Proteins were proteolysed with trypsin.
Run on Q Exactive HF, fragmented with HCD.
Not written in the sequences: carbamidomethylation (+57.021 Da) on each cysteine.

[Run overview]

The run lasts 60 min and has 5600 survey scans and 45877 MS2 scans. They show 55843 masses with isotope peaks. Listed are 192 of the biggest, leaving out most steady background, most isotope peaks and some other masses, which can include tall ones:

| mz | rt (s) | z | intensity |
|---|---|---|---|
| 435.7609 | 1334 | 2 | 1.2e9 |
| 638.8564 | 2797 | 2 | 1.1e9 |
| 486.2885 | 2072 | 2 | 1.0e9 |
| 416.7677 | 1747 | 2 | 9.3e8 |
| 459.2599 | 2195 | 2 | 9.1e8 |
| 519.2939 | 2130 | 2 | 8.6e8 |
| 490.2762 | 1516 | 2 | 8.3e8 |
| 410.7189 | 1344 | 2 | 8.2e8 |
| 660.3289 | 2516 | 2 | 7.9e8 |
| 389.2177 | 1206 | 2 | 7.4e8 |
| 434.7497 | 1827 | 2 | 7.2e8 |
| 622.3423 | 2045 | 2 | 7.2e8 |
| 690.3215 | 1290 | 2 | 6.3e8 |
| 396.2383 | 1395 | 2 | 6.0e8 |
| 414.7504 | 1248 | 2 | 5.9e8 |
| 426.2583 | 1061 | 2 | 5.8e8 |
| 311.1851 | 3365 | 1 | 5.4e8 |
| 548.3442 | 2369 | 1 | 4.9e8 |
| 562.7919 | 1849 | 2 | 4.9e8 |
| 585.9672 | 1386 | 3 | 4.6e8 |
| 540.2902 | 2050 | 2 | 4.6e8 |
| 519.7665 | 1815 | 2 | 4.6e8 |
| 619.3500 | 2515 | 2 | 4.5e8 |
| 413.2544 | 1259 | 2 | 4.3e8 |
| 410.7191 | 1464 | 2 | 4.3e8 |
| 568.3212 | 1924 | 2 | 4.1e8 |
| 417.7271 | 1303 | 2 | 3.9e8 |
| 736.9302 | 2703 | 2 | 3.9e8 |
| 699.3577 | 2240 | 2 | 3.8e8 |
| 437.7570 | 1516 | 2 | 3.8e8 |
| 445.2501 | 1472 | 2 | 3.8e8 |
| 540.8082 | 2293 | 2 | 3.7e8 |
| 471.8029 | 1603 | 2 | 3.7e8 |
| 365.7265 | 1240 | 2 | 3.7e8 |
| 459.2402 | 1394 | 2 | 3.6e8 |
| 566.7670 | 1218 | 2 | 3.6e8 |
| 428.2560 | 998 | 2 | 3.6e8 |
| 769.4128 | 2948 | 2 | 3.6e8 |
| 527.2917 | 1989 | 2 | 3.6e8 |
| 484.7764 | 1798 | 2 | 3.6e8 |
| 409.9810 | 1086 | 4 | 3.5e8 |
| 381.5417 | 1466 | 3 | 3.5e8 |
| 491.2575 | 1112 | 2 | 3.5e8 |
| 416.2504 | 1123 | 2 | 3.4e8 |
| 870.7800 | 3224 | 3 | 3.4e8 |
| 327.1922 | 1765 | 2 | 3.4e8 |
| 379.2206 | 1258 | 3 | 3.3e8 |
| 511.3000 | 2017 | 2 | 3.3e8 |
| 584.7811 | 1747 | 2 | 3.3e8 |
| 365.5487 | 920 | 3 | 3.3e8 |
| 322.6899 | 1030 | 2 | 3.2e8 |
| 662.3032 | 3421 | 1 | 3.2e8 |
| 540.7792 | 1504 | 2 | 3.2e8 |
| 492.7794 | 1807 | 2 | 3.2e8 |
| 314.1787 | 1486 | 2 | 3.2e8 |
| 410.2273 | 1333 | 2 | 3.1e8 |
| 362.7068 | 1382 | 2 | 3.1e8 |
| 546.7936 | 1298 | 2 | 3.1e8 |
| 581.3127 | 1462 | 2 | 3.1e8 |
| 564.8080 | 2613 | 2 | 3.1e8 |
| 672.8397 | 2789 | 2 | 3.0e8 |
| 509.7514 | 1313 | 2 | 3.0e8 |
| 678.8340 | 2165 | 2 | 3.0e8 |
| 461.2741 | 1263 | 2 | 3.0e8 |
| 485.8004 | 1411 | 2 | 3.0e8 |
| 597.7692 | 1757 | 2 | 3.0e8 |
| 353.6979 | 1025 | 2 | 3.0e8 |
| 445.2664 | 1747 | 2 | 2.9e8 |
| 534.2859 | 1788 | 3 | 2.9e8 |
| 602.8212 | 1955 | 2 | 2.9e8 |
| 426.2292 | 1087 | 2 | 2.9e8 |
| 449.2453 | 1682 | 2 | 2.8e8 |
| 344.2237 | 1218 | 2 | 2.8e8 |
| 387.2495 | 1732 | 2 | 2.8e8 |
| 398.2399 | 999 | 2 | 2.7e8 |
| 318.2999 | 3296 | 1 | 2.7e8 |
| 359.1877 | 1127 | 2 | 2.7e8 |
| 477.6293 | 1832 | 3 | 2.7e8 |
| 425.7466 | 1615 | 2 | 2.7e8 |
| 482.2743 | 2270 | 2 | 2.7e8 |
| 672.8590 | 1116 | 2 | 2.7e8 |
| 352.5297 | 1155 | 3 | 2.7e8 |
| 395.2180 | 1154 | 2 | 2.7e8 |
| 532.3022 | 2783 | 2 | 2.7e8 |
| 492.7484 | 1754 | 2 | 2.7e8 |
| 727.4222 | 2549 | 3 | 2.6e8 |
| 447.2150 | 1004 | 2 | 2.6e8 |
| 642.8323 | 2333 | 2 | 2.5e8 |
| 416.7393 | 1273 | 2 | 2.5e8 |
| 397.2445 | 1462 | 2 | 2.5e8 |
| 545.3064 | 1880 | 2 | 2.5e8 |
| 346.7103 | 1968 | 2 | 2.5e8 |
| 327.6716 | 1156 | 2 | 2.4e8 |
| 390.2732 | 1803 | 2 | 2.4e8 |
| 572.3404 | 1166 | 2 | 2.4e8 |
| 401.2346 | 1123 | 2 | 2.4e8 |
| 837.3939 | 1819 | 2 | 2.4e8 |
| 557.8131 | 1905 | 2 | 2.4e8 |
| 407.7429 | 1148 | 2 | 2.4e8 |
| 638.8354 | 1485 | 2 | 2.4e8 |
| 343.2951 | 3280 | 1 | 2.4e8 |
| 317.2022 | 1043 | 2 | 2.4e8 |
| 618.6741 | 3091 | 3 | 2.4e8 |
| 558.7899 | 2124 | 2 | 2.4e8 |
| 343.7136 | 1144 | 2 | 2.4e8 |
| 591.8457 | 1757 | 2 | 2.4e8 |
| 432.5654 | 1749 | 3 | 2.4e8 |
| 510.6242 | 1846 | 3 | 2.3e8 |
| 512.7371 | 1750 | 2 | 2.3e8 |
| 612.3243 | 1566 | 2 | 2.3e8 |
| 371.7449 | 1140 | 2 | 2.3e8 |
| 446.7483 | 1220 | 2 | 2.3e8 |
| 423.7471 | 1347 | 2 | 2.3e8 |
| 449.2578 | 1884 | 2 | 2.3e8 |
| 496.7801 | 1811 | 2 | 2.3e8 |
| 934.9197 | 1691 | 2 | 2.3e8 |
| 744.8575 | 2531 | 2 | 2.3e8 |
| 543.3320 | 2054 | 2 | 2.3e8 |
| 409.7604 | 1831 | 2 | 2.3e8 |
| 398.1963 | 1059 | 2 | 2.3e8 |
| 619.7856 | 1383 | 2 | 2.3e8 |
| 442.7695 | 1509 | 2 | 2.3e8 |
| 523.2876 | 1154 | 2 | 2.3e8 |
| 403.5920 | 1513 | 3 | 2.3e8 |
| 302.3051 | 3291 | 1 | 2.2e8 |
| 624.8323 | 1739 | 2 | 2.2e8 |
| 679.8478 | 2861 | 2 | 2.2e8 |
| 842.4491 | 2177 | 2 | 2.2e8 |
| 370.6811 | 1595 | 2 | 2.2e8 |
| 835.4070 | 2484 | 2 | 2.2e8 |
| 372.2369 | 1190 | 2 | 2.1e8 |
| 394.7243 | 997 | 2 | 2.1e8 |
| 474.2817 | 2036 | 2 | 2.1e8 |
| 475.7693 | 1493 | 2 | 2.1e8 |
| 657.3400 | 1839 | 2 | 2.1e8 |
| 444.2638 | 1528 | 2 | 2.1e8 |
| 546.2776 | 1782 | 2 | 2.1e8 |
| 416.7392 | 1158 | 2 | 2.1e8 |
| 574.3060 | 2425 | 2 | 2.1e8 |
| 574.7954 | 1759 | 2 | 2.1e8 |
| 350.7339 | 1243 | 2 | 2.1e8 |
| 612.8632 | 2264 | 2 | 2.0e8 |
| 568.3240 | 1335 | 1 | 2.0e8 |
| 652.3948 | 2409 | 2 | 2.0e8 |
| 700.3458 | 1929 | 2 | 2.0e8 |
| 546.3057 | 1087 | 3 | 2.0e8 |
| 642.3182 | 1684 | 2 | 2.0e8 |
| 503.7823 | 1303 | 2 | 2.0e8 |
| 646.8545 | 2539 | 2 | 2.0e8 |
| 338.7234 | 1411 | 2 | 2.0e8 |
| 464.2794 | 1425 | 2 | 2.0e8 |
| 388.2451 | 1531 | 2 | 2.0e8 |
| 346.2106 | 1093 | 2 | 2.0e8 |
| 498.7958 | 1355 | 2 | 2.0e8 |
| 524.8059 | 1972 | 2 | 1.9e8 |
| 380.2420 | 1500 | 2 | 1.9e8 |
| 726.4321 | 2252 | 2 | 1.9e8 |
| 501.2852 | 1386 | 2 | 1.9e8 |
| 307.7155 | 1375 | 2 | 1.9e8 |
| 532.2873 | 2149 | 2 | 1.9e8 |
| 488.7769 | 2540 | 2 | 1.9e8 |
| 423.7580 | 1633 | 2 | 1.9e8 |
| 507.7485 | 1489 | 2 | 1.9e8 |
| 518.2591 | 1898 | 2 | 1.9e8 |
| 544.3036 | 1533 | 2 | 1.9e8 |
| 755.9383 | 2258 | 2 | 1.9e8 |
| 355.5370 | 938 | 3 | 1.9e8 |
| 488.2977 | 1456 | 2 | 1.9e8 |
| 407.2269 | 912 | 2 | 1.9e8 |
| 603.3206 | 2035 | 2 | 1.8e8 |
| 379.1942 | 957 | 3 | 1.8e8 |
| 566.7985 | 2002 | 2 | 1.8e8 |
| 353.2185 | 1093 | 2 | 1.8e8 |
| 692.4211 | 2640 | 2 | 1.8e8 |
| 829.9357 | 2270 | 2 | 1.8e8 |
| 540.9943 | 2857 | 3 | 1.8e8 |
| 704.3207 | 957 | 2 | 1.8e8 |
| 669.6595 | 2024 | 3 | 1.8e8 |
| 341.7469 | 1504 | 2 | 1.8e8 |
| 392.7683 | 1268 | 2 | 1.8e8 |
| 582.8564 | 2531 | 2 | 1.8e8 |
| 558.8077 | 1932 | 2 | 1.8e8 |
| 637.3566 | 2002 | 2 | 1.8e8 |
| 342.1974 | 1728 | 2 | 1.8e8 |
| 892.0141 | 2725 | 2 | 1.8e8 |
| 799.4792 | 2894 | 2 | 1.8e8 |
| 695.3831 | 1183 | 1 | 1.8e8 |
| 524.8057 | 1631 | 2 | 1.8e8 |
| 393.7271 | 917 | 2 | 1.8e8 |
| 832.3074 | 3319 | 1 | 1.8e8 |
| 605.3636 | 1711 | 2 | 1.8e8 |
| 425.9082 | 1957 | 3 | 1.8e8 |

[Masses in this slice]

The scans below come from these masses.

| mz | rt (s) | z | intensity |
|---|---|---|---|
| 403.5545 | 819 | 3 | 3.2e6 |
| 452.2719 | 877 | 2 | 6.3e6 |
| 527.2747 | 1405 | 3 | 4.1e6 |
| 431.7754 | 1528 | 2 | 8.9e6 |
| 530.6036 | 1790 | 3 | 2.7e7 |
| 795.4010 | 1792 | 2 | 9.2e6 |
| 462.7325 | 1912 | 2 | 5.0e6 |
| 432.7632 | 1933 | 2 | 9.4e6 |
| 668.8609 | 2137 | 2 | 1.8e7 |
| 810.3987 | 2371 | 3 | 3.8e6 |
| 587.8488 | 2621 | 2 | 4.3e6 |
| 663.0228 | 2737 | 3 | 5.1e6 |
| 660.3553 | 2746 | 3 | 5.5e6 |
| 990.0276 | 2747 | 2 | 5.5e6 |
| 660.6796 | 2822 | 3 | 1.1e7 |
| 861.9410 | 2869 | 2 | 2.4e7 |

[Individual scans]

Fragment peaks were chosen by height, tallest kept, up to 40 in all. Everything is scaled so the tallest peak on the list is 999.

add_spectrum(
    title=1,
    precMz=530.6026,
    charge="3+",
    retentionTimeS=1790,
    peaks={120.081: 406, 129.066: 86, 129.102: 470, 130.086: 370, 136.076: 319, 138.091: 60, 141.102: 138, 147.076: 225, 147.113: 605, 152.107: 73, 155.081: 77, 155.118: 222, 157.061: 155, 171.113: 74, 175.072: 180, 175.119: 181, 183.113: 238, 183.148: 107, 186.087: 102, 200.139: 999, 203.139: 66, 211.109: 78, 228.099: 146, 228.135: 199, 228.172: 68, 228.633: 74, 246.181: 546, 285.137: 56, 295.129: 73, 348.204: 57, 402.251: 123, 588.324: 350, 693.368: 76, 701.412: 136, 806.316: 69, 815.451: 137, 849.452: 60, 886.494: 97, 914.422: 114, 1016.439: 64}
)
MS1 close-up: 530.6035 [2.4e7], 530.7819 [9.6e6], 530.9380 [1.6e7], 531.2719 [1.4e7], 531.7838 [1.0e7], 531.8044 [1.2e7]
Leading candidate: NLTPLHFENYDVK
Estimated confidence: high
Peak identities:
| m/z | ion |
|---|---|
| 120.081 | immonium F |
| 129.102 | y1-H2O |
| 130.086 | y1-NH3 |
| 136.076 | immonium Y |
| 147.113 | y1 |
| 200.139 | a2 |
| 211.109 | b2-NH3 |
| 228.135 | b2 |
| 228.172 | y2-H2O |
| 246.181 | y2 |
| 285.137 | HF internal |
| 348.204 | PLH internal |
| 914.422 | y7 |

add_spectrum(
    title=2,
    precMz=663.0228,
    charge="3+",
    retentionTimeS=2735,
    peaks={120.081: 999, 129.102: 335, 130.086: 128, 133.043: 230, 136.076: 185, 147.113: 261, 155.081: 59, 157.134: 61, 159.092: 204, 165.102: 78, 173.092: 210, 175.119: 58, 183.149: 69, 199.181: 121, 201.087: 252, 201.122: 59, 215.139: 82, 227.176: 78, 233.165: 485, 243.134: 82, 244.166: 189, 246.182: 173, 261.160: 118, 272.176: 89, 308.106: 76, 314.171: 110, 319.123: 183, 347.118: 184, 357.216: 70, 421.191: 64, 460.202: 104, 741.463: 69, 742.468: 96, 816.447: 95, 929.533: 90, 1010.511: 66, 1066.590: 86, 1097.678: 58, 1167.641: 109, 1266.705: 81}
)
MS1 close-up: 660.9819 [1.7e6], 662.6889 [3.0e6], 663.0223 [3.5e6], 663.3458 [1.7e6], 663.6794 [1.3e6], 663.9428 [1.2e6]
Leading candidate: LFCWIVTHINDVIEVK isolated at M+1
Estimated confidence: very high
Peak identities:
| m/z | ion |
|---|---|
| 120.081 | immonium F |
| 129.102 | y1-H2O |
| 130.086 | y1-NH3 |
| 133.043 | immonium C(cam) |
| 147.113 | y1 |
| 159.092 | immonium W |
| 201.122 | VT internal |
| 215.139 | IE-CO internal |
| 233.165 | a2 |
| 243.134 | IE internal |
| 246.182 | y2 |
| 261.160 | b2 |
| 308.106 | FC internal |
| 319.123 | CW-CO internal |
| 347.118 | CW internal |
| 357.216 | y3-H2O |
| 421.191 | b3 |
| 460.202 | CWI internal |
| 816.447 | y7 |
| 929.533 | y8 |
| 1066.590 | y9 |
| 1167.641 | y10 |
| 1266.705 | y11 |

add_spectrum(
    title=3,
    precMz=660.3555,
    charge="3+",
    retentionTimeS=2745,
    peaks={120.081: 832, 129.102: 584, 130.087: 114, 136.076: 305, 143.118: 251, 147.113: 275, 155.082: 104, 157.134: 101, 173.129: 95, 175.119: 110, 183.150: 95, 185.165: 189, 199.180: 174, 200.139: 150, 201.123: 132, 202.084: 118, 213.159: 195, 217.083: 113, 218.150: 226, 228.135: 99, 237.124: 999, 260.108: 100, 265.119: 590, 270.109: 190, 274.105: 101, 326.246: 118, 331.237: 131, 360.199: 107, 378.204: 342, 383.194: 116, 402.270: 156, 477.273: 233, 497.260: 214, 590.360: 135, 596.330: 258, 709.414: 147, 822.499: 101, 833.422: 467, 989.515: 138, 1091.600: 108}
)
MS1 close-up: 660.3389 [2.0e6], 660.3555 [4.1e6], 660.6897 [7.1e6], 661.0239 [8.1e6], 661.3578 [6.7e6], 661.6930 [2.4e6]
Leading candidate: TYLVILASEGVGDMQALAK
Estimated confidence: very high
Peak identities:
| m/z | ion |
|---|---|
| 129.102 | y1-H2O |
| 130.087 | y1-NH3 |
| 136.076 | immonium Y |
| 147.113 | y1 |
| 185.165 | LV-CO internal |
| 200.139 | y2-H2O |
| 201.123 | y2-NH3 |
| 213.159 | LV internal |
| 217.083 | SE internal |
| 218.150 | y2 |
| 237.124 | a2 |
| 260.108 | MQ internal |
| 265.119 | b2 |
| 274.105 | SEG internal |
| 326.246 | LVI internal |
| 331.237 | y3 |
| 360.199 | b3-H2O |
| 378.204 | b3 |
| 402.270 | y4 |
| 477.273 | b4 |
| 590.360 | b5 |
| 833.422 | y8 |
| 989.515 | y10 |

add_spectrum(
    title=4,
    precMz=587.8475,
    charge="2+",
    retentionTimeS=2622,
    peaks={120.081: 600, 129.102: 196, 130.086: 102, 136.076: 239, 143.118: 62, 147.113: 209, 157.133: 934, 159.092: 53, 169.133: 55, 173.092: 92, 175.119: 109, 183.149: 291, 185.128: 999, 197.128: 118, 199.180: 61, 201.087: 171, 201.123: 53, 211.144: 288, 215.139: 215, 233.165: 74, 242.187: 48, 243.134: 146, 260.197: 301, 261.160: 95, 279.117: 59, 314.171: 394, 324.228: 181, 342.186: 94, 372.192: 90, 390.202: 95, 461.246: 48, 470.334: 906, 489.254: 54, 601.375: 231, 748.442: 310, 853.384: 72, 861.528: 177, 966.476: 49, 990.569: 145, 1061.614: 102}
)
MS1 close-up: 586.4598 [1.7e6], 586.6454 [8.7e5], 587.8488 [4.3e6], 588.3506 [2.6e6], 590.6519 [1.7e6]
Leading candidate: LAELFMPILK
Estimated confidence: very high
Peak identities:
| m/z | ion |
|---|---|
| 120.081 | immonium F |
| 129.102 | y1-H2O |
| 130.086 | y1-NH3 |
| 147.113 | y1 |
| 157.133 | a2 |
| 173.092 | AE-CO internal |
| 183.149 | PI-CO internal |
| 185.128 | b2 |
| 201.087 | AE internal |
| 211.144 | PI internal |
| 215.139 | EL-CO internal |
| 233.165 | LF-CO internal |
| 242.187 | y2-H2O |
| 243.134 | EL internal |
| 260.197 | y2 |
| 261.160 | LF internal |
| 279.117 | FM internal |
| 314.171 | b3 |
| 324.228 | PIL internal |
| 342.186 | MPI internal |
| 372.192 | ELF-H2O internal |
| 390.202 | ELF internal |
| 470.334 | y4 |
| 489.254 | LFMP internal |
| 601.375 | y5 |
| 748.442 | y6 |
| 861.528 | y7 |
| 990.569 | y8 |
| 1061.614 | y9 |

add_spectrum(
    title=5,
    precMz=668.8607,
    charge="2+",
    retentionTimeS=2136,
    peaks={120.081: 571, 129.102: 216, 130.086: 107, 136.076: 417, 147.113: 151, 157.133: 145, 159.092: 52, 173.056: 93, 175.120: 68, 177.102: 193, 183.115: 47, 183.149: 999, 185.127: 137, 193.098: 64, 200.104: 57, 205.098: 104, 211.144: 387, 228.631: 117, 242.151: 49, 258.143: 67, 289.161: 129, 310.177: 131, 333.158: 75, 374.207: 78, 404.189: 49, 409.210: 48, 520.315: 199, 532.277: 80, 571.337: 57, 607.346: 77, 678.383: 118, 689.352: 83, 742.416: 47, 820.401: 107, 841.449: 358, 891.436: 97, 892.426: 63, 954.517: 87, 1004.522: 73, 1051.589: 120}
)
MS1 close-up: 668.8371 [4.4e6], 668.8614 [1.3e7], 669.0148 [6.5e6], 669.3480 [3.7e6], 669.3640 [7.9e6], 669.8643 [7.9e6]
Leading candidate: DGLPIYASPLYK
Estimated confidence: very high
Peak identities:
| m/z | ion |
|---|---|
| 129.102 | y1-H2O |
| 130.086 | y1-NH3 |
| 136.076 | immonium Y |
| 147.113 | y1 |
| 173.056 | b2 |
| 258.143 | a3 |
| 310.177 | y2 |
| 374.207 | PIY internal |
| 520.315 | y4 |
| 532.277 | PIYAS internal |
| 607.346 | y5 |
| 678.383 | y6 |
| 841.449 | y7 |
| 1051.589 | y9 |

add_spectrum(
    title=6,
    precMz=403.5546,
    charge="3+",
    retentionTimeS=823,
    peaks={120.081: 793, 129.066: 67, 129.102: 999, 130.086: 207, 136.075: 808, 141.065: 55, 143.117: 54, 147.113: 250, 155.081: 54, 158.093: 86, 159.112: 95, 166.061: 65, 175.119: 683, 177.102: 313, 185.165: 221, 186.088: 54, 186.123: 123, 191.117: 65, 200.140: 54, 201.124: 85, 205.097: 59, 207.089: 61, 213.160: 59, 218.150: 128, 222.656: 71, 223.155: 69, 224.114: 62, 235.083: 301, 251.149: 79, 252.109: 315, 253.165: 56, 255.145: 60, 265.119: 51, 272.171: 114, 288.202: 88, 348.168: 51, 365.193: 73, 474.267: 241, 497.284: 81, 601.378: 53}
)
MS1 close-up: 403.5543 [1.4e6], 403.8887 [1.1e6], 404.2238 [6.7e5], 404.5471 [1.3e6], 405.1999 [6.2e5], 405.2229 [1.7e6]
Leading candidate: NHLVEGDLRR
Estimated confidence: low
Peak identities:
| m/z | ion |
|---|---|
| 158.093 | y1-NH3 |
| 175.119 | y1 |
| 222.656 | y3(2+) |
| 224.114 | a2 |
| 235.083 | b2-NH3 |
| 252.109 | b2 |
| 348.168 | b3-NH3 |
| 365.193 | b3 |

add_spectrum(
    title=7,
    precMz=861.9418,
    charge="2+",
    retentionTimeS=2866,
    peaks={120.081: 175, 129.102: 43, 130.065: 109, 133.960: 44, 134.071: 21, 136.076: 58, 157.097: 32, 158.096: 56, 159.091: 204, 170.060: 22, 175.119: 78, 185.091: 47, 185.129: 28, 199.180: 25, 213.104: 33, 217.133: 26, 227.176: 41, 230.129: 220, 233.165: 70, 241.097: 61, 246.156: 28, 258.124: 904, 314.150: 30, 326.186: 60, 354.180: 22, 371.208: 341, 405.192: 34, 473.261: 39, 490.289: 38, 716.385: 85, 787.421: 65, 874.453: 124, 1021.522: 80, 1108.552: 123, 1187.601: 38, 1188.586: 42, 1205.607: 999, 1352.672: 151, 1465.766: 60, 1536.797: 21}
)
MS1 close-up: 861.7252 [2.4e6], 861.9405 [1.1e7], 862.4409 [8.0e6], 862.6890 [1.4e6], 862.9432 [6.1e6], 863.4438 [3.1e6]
Leading candidate: WALFPSFSAGWNIAR
Estimated confidence: very high
Peak identities:
| m/z | ion |
|---|---|
| 120.081 | immonium F |
| 157.097 | PS-CO internal |
| 159.091 | immonium W |
| 175.119 | y1 |
| 185.091 | PS internal |
| 185.129 | AL internal |
| 230.129 | a2 |
| 246.156 | y2 |
| 258.124 | b2 |
| 371.208 | b3 |
| 716.385 | y6 |
| 787.421 | y7 |
| 874.453 | y8 |
| 1021.522 | y9 |
| 1108.552 | y10 |
| 1187.601 | y11-H2O |
| 1188.586 | y11-NH3 |
| 1205.607 | y11 |
| 1352.672 | y12 |
| 1465.766 | y13 |
| 1536.797 | y14 |

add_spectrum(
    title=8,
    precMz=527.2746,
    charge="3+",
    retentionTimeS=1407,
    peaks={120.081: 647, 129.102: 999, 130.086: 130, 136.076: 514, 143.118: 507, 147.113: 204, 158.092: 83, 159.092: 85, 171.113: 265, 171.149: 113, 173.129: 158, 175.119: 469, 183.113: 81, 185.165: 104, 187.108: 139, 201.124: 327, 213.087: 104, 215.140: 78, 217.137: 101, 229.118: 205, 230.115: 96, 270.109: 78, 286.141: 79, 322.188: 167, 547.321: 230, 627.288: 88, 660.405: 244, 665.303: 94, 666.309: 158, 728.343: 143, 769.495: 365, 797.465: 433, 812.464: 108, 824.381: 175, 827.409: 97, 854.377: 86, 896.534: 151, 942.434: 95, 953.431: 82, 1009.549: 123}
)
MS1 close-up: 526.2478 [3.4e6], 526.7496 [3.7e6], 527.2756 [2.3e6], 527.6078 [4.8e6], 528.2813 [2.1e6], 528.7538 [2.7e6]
Leading candidate: VADGPDEVHLSTIAR
Estimated confidence: very high
Peak identities:
| m/z | ion |
|---|---|
| 143.118 | a2 |
| 158.092 | y1-NH3 |
| 171.113 | b2 |
| 175.119 | y1 |
| 270.109 | DGP internal |
| 286.141 | b3 |
| 547.321 | y5 |
| 660.405 | y6 |
| 797.465 | y7 |
| 896.534 | y8 |

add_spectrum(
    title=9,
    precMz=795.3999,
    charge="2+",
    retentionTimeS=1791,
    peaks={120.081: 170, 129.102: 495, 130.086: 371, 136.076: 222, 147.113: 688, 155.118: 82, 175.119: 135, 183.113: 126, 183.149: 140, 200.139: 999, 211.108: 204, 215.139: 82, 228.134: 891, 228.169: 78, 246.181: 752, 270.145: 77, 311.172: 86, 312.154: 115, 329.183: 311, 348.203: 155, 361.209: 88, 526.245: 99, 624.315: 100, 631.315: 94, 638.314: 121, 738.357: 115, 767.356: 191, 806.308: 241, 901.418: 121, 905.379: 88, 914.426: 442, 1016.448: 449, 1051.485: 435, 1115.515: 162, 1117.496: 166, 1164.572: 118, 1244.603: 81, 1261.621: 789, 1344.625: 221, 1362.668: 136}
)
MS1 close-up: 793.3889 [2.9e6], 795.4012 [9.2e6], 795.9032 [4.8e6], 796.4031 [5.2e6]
Same neutral mass as scan 1, in a different charge state and at about the same time. Recurring here: that scan's b2, y1, y2 and y7.
Leading candidate: NLTPLHFENYDVK
Estimated confidence: very high
Peak identities:
| m/z | ion |
|---|---|
| 120.081 | immonium F |
| 129.102 | y1-H2O |
| 130.086 | y1-NH3 |
| 136.076 | immonium Y |
| 147.113 | y1 |
| 200.139 | a2 |
| 211.108 | b2-NH3 |
| 215.139 | LT internal |
| 228.134 | b2 |
| 228.169 | y2-H2O |
| 246.181 | y2 |
| 311.172 | b3-H2O |
| 312.154 | b3-NH3 |
| 329.183 | b3 |
| 348.203 | PLH internal |
| 361.209 | y3 |
| 526.245 | y8(2+) |
| 624.315 | PLHFE internal |
| 631.315 | y10(2+) |
| 638.314 | y5 |
| 738.357 | PLHFEN internal |
| 767.356 | y6 |
| 914.426 | y7 |
| 1051.485 | y8 |
| 1164.572 | y9 |
| 1244.603 | y10-NH3 |
| 1261.621 | y10 |
| 1344.625 | b11 |
| 1362.668 | y11 |

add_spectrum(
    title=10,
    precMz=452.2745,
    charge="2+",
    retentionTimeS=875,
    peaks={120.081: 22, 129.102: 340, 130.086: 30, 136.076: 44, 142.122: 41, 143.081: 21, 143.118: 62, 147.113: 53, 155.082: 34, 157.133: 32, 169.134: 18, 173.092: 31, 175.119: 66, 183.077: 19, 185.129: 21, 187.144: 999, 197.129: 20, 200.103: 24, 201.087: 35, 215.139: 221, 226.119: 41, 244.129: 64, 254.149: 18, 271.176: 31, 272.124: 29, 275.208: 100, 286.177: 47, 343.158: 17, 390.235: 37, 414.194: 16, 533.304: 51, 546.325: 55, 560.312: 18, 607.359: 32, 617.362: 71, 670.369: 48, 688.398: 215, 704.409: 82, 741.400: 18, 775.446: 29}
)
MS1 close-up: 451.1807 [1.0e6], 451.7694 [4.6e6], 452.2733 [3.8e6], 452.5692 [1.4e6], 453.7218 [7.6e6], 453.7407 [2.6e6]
Leading candidate: KAPGVIYR
Estimated confidence: high
Peak identities:
| m/z | ion |
|---|---|
| 136.076 | immonium Y |
| 175.119 | y1 |
| 533.304 | y4-NH3 |
| 607.359 | y5 |
| 704.409 | y6 |
| 775.446 | y7 |

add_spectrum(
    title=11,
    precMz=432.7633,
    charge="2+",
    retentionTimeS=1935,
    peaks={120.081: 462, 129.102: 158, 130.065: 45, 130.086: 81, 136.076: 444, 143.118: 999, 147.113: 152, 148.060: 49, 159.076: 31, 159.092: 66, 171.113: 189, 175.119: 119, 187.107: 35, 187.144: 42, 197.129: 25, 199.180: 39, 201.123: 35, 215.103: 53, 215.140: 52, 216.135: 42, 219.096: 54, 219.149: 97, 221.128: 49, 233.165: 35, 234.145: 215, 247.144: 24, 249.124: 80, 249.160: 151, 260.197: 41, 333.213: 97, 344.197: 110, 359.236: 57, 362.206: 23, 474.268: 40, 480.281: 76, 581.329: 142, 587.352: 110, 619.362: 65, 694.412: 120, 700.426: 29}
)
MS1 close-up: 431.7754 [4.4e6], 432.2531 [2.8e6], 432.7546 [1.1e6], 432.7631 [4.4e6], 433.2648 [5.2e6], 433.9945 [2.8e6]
Leading candidate: GLLTFVSK
Estimated confidence: very high
Peak identities:
| m/z | ion |
|---|---|
| 120.081 | immonium F |
| 129.102 | y1-H2O |
| 130.086 | y1-NH3 |
| 143.118 | a2 |
| 147.113 | y1 |
| 171.113 | b2 |
| 187.107 | VS internal |
| 187.144 | LT-CO internal |
| 197.129 | LT-H2O internal |
| 215.140 | LT internal |
| 216.135 | y2-H2O |
| 219.149 | FV-CO internal |
| 221.128 | TF-CO internal |
| 234.145 | y2 |
| 247.144 | FV internal |
| 249.124 | TF internal |
| 333.213 | y3 |
| 344.197 | LTF-H2O internal |
| 362.206 | LTF internal |
| 480.281 | y4 |
| 581.329 | y5 |
| 694.412 | y6 |

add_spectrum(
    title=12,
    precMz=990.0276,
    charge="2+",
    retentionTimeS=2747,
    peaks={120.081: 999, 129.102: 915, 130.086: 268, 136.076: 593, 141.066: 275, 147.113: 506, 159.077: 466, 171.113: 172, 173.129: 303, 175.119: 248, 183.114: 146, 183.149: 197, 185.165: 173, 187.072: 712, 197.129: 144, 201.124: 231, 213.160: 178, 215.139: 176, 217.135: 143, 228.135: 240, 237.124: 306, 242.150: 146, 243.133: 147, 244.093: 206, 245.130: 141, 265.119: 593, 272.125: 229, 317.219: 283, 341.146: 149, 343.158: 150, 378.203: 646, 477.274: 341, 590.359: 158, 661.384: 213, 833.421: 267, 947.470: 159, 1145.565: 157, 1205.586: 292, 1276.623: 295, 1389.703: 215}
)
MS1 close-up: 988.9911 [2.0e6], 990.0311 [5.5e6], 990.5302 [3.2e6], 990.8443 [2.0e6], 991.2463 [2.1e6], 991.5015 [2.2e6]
The same neutral mass as scan 3, in a different charge state and at about the same time. The peaks in common include scan 3's b2, b3, b4, b5, y1 and y8.
Leading candidate: TYLVILASEGVGDMQALAK
Estimated confidence: high
Peak identities:
| m/z | ion |
|---|---|
| 129.102 | y1-H2O |
| 130.086 | y1-NH3 |
| 136.076 | immonium Y |
| 147.113 | y1 |
| 201.124 | y2-NH3 |
| 237.124 | a2 |
| 265.119 | b2 |
| 272.125 | VGD internal |
| 378.203 | b3 |
| 477.274 | b4 |
| 590.359 | b5 |
| 833.421 | y8 |
| 1205.586 | y12 |
| 1276.623 | y13 |
| 1389.703 | y14 |

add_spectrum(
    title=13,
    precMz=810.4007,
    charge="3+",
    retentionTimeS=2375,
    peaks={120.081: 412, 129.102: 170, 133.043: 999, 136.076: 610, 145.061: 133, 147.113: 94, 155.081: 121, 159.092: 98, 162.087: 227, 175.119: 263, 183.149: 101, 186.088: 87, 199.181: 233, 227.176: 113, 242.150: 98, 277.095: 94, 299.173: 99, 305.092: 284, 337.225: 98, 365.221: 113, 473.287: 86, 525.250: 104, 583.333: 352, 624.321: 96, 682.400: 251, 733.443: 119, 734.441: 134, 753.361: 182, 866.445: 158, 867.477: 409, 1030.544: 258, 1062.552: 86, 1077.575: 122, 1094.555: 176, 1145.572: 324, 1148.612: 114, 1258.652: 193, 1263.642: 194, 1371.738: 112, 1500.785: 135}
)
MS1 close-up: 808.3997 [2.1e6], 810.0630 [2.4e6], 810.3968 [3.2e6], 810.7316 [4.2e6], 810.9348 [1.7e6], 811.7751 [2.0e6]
Leading candidate: SGCPGPLCVELLDYGQVSAHLR isolated at M+1
Estimated confidence: very high
Peak identities:
| m/z | ion |
|---|---|
| 133.043 | immonium C(cam) |
| 136.076 | immonium Y |
| 145.061 | b2 |
| 155.081 | PG internal |
| 175.119 | y1 |
| 186.088 | GQ internal |
| 199.181 | LL-CO internal |
| 227.176 | LL internal |
| 277.095 | a3 |
| 305.092 | b3 |
| 365.221 | PGPL internal |
| 525.250 | PGPLC internal |
| 583.333 | y5 |
| 624.321 | PGPLCV internal |
| 682.400 | y6 |
| 867.477 | y8 |
| 1030.544 | y9 |
| 1062.552 | y19(2+) |
| 1145.572 | y10 |
| 1258.652 | y11 |
| 1371.738 | y12 |
| 1500.785 | y13 |

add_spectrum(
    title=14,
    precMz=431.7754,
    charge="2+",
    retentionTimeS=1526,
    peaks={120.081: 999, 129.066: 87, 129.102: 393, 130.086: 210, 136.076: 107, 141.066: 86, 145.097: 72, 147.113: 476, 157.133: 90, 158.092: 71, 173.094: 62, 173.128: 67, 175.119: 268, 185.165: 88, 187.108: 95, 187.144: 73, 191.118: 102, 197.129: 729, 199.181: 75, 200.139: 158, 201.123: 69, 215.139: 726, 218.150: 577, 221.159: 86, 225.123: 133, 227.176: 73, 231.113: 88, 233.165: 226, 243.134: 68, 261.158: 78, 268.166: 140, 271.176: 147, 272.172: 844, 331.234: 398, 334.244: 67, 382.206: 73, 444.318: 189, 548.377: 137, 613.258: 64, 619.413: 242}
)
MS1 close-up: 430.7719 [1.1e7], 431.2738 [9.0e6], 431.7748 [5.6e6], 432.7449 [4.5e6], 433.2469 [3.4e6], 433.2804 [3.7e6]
Leading candidate: no confident match

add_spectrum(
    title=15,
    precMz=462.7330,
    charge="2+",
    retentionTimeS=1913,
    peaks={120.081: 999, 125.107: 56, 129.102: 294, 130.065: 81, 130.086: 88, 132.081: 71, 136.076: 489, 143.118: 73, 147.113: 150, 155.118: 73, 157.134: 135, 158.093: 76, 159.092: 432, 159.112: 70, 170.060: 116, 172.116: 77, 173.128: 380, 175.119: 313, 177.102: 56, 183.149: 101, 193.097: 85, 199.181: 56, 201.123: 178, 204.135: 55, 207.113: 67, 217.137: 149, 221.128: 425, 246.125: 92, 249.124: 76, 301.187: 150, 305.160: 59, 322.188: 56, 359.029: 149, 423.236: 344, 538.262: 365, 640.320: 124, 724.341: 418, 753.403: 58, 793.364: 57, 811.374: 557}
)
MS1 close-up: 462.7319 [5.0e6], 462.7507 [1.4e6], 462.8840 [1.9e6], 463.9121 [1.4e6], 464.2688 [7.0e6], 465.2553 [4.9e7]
Leading candidate: LSWDTFR
Estimated confidence: low
Alternative assignments: ISWDTFR, low
The I/L forms fit the peaks equally well.
Peak identities for the first candidate:
| m/z | ion |
|---|---|
| 120.081 | immonium F |
| 158.093 | y1-NH3 |
| 159.092 | immonium W |
| 173.128 | a2 |
| 175.119 | y1 |
| 201.123 | b2 |
| 221.128 | TF-CO internal |
| 249.124 | TF internal |
| 305.160 | y2-NH3 |
| 322.188 | y2 |
| 423.236 | y3 |
| 538.262 | y4 |
| 724.341 | y5 |
| 793.364 | y6-H2O |
| 811.374 | y6 |

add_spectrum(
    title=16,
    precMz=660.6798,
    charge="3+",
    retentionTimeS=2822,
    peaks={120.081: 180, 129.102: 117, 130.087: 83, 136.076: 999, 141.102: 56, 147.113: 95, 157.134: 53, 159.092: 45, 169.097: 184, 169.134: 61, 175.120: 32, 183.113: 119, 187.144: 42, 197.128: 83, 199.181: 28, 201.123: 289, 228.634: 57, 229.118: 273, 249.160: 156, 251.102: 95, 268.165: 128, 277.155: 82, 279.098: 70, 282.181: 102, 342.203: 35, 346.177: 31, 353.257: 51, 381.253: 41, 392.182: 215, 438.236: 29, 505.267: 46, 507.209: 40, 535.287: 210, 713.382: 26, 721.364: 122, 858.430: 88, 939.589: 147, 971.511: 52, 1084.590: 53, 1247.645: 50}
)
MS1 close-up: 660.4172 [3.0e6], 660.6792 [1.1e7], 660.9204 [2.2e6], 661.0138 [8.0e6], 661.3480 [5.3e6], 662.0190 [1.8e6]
Leading candidate: LDYLDLYLIHWPSGFK
Estimated confidence: very high
Peak identities:
| m/z | ion |
|---|---|
| 120.081 | immonium F |
| 129.102 | y1-H2O |
| 130.087 | y1-NH3 |
| 136.076 | immonium Y |
| 147.113 | y1 |
| 159.092 | immonium W |
| 201.123 | a2 |
| 229.118 | b2 |
| 251.102 | DY-CO internal |
| 277.155 | y2-NH3 |
| 279.098 | DY internal |
| 342.203 | LDL internal |
| 392.182 | b3 |
| 438.236 | y4 |
| 505.267 | b4 |
| 507.209 | DYLD internal |
| 535.287 | y5 |
| 721.364 | y6 |
| 858.430 | y7 |
| 971.511 | y8 |
| 1084.590 | y9 |
| 1247.645 | y10 |

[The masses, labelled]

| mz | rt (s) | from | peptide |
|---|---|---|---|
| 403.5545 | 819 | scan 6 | NHLVEGDLRR (only a guess) |
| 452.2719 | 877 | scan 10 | KAPGVIYR |
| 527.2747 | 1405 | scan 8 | VADGPDEVHLSTIAR |
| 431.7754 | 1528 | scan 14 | unknown |
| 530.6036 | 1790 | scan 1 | NLTPLHFENYDVK |
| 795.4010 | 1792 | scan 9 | NLTPLHFENYDVK |
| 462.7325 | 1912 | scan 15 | LSWDTFR (I or L uncertain) |
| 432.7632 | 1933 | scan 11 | GLLTFVSK |
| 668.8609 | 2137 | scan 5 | DGLPIYASPLYK |
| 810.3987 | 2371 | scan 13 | SGCPGPLCVELLDYGQVSAHLR isolated at M+1 |
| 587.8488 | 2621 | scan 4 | LAELFMPILK |
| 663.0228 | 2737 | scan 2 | LFCWIVTHINDVIEVK isolated at M+1 |
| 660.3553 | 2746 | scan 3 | TYLVILASEGVGDMQALAK |
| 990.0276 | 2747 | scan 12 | TYLVILASEGVGDMQALAK |
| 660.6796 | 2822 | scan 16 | LDYLDLYLIHWPSGFK |
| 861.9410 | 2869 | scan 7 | WALFPSFSAGWNIAR |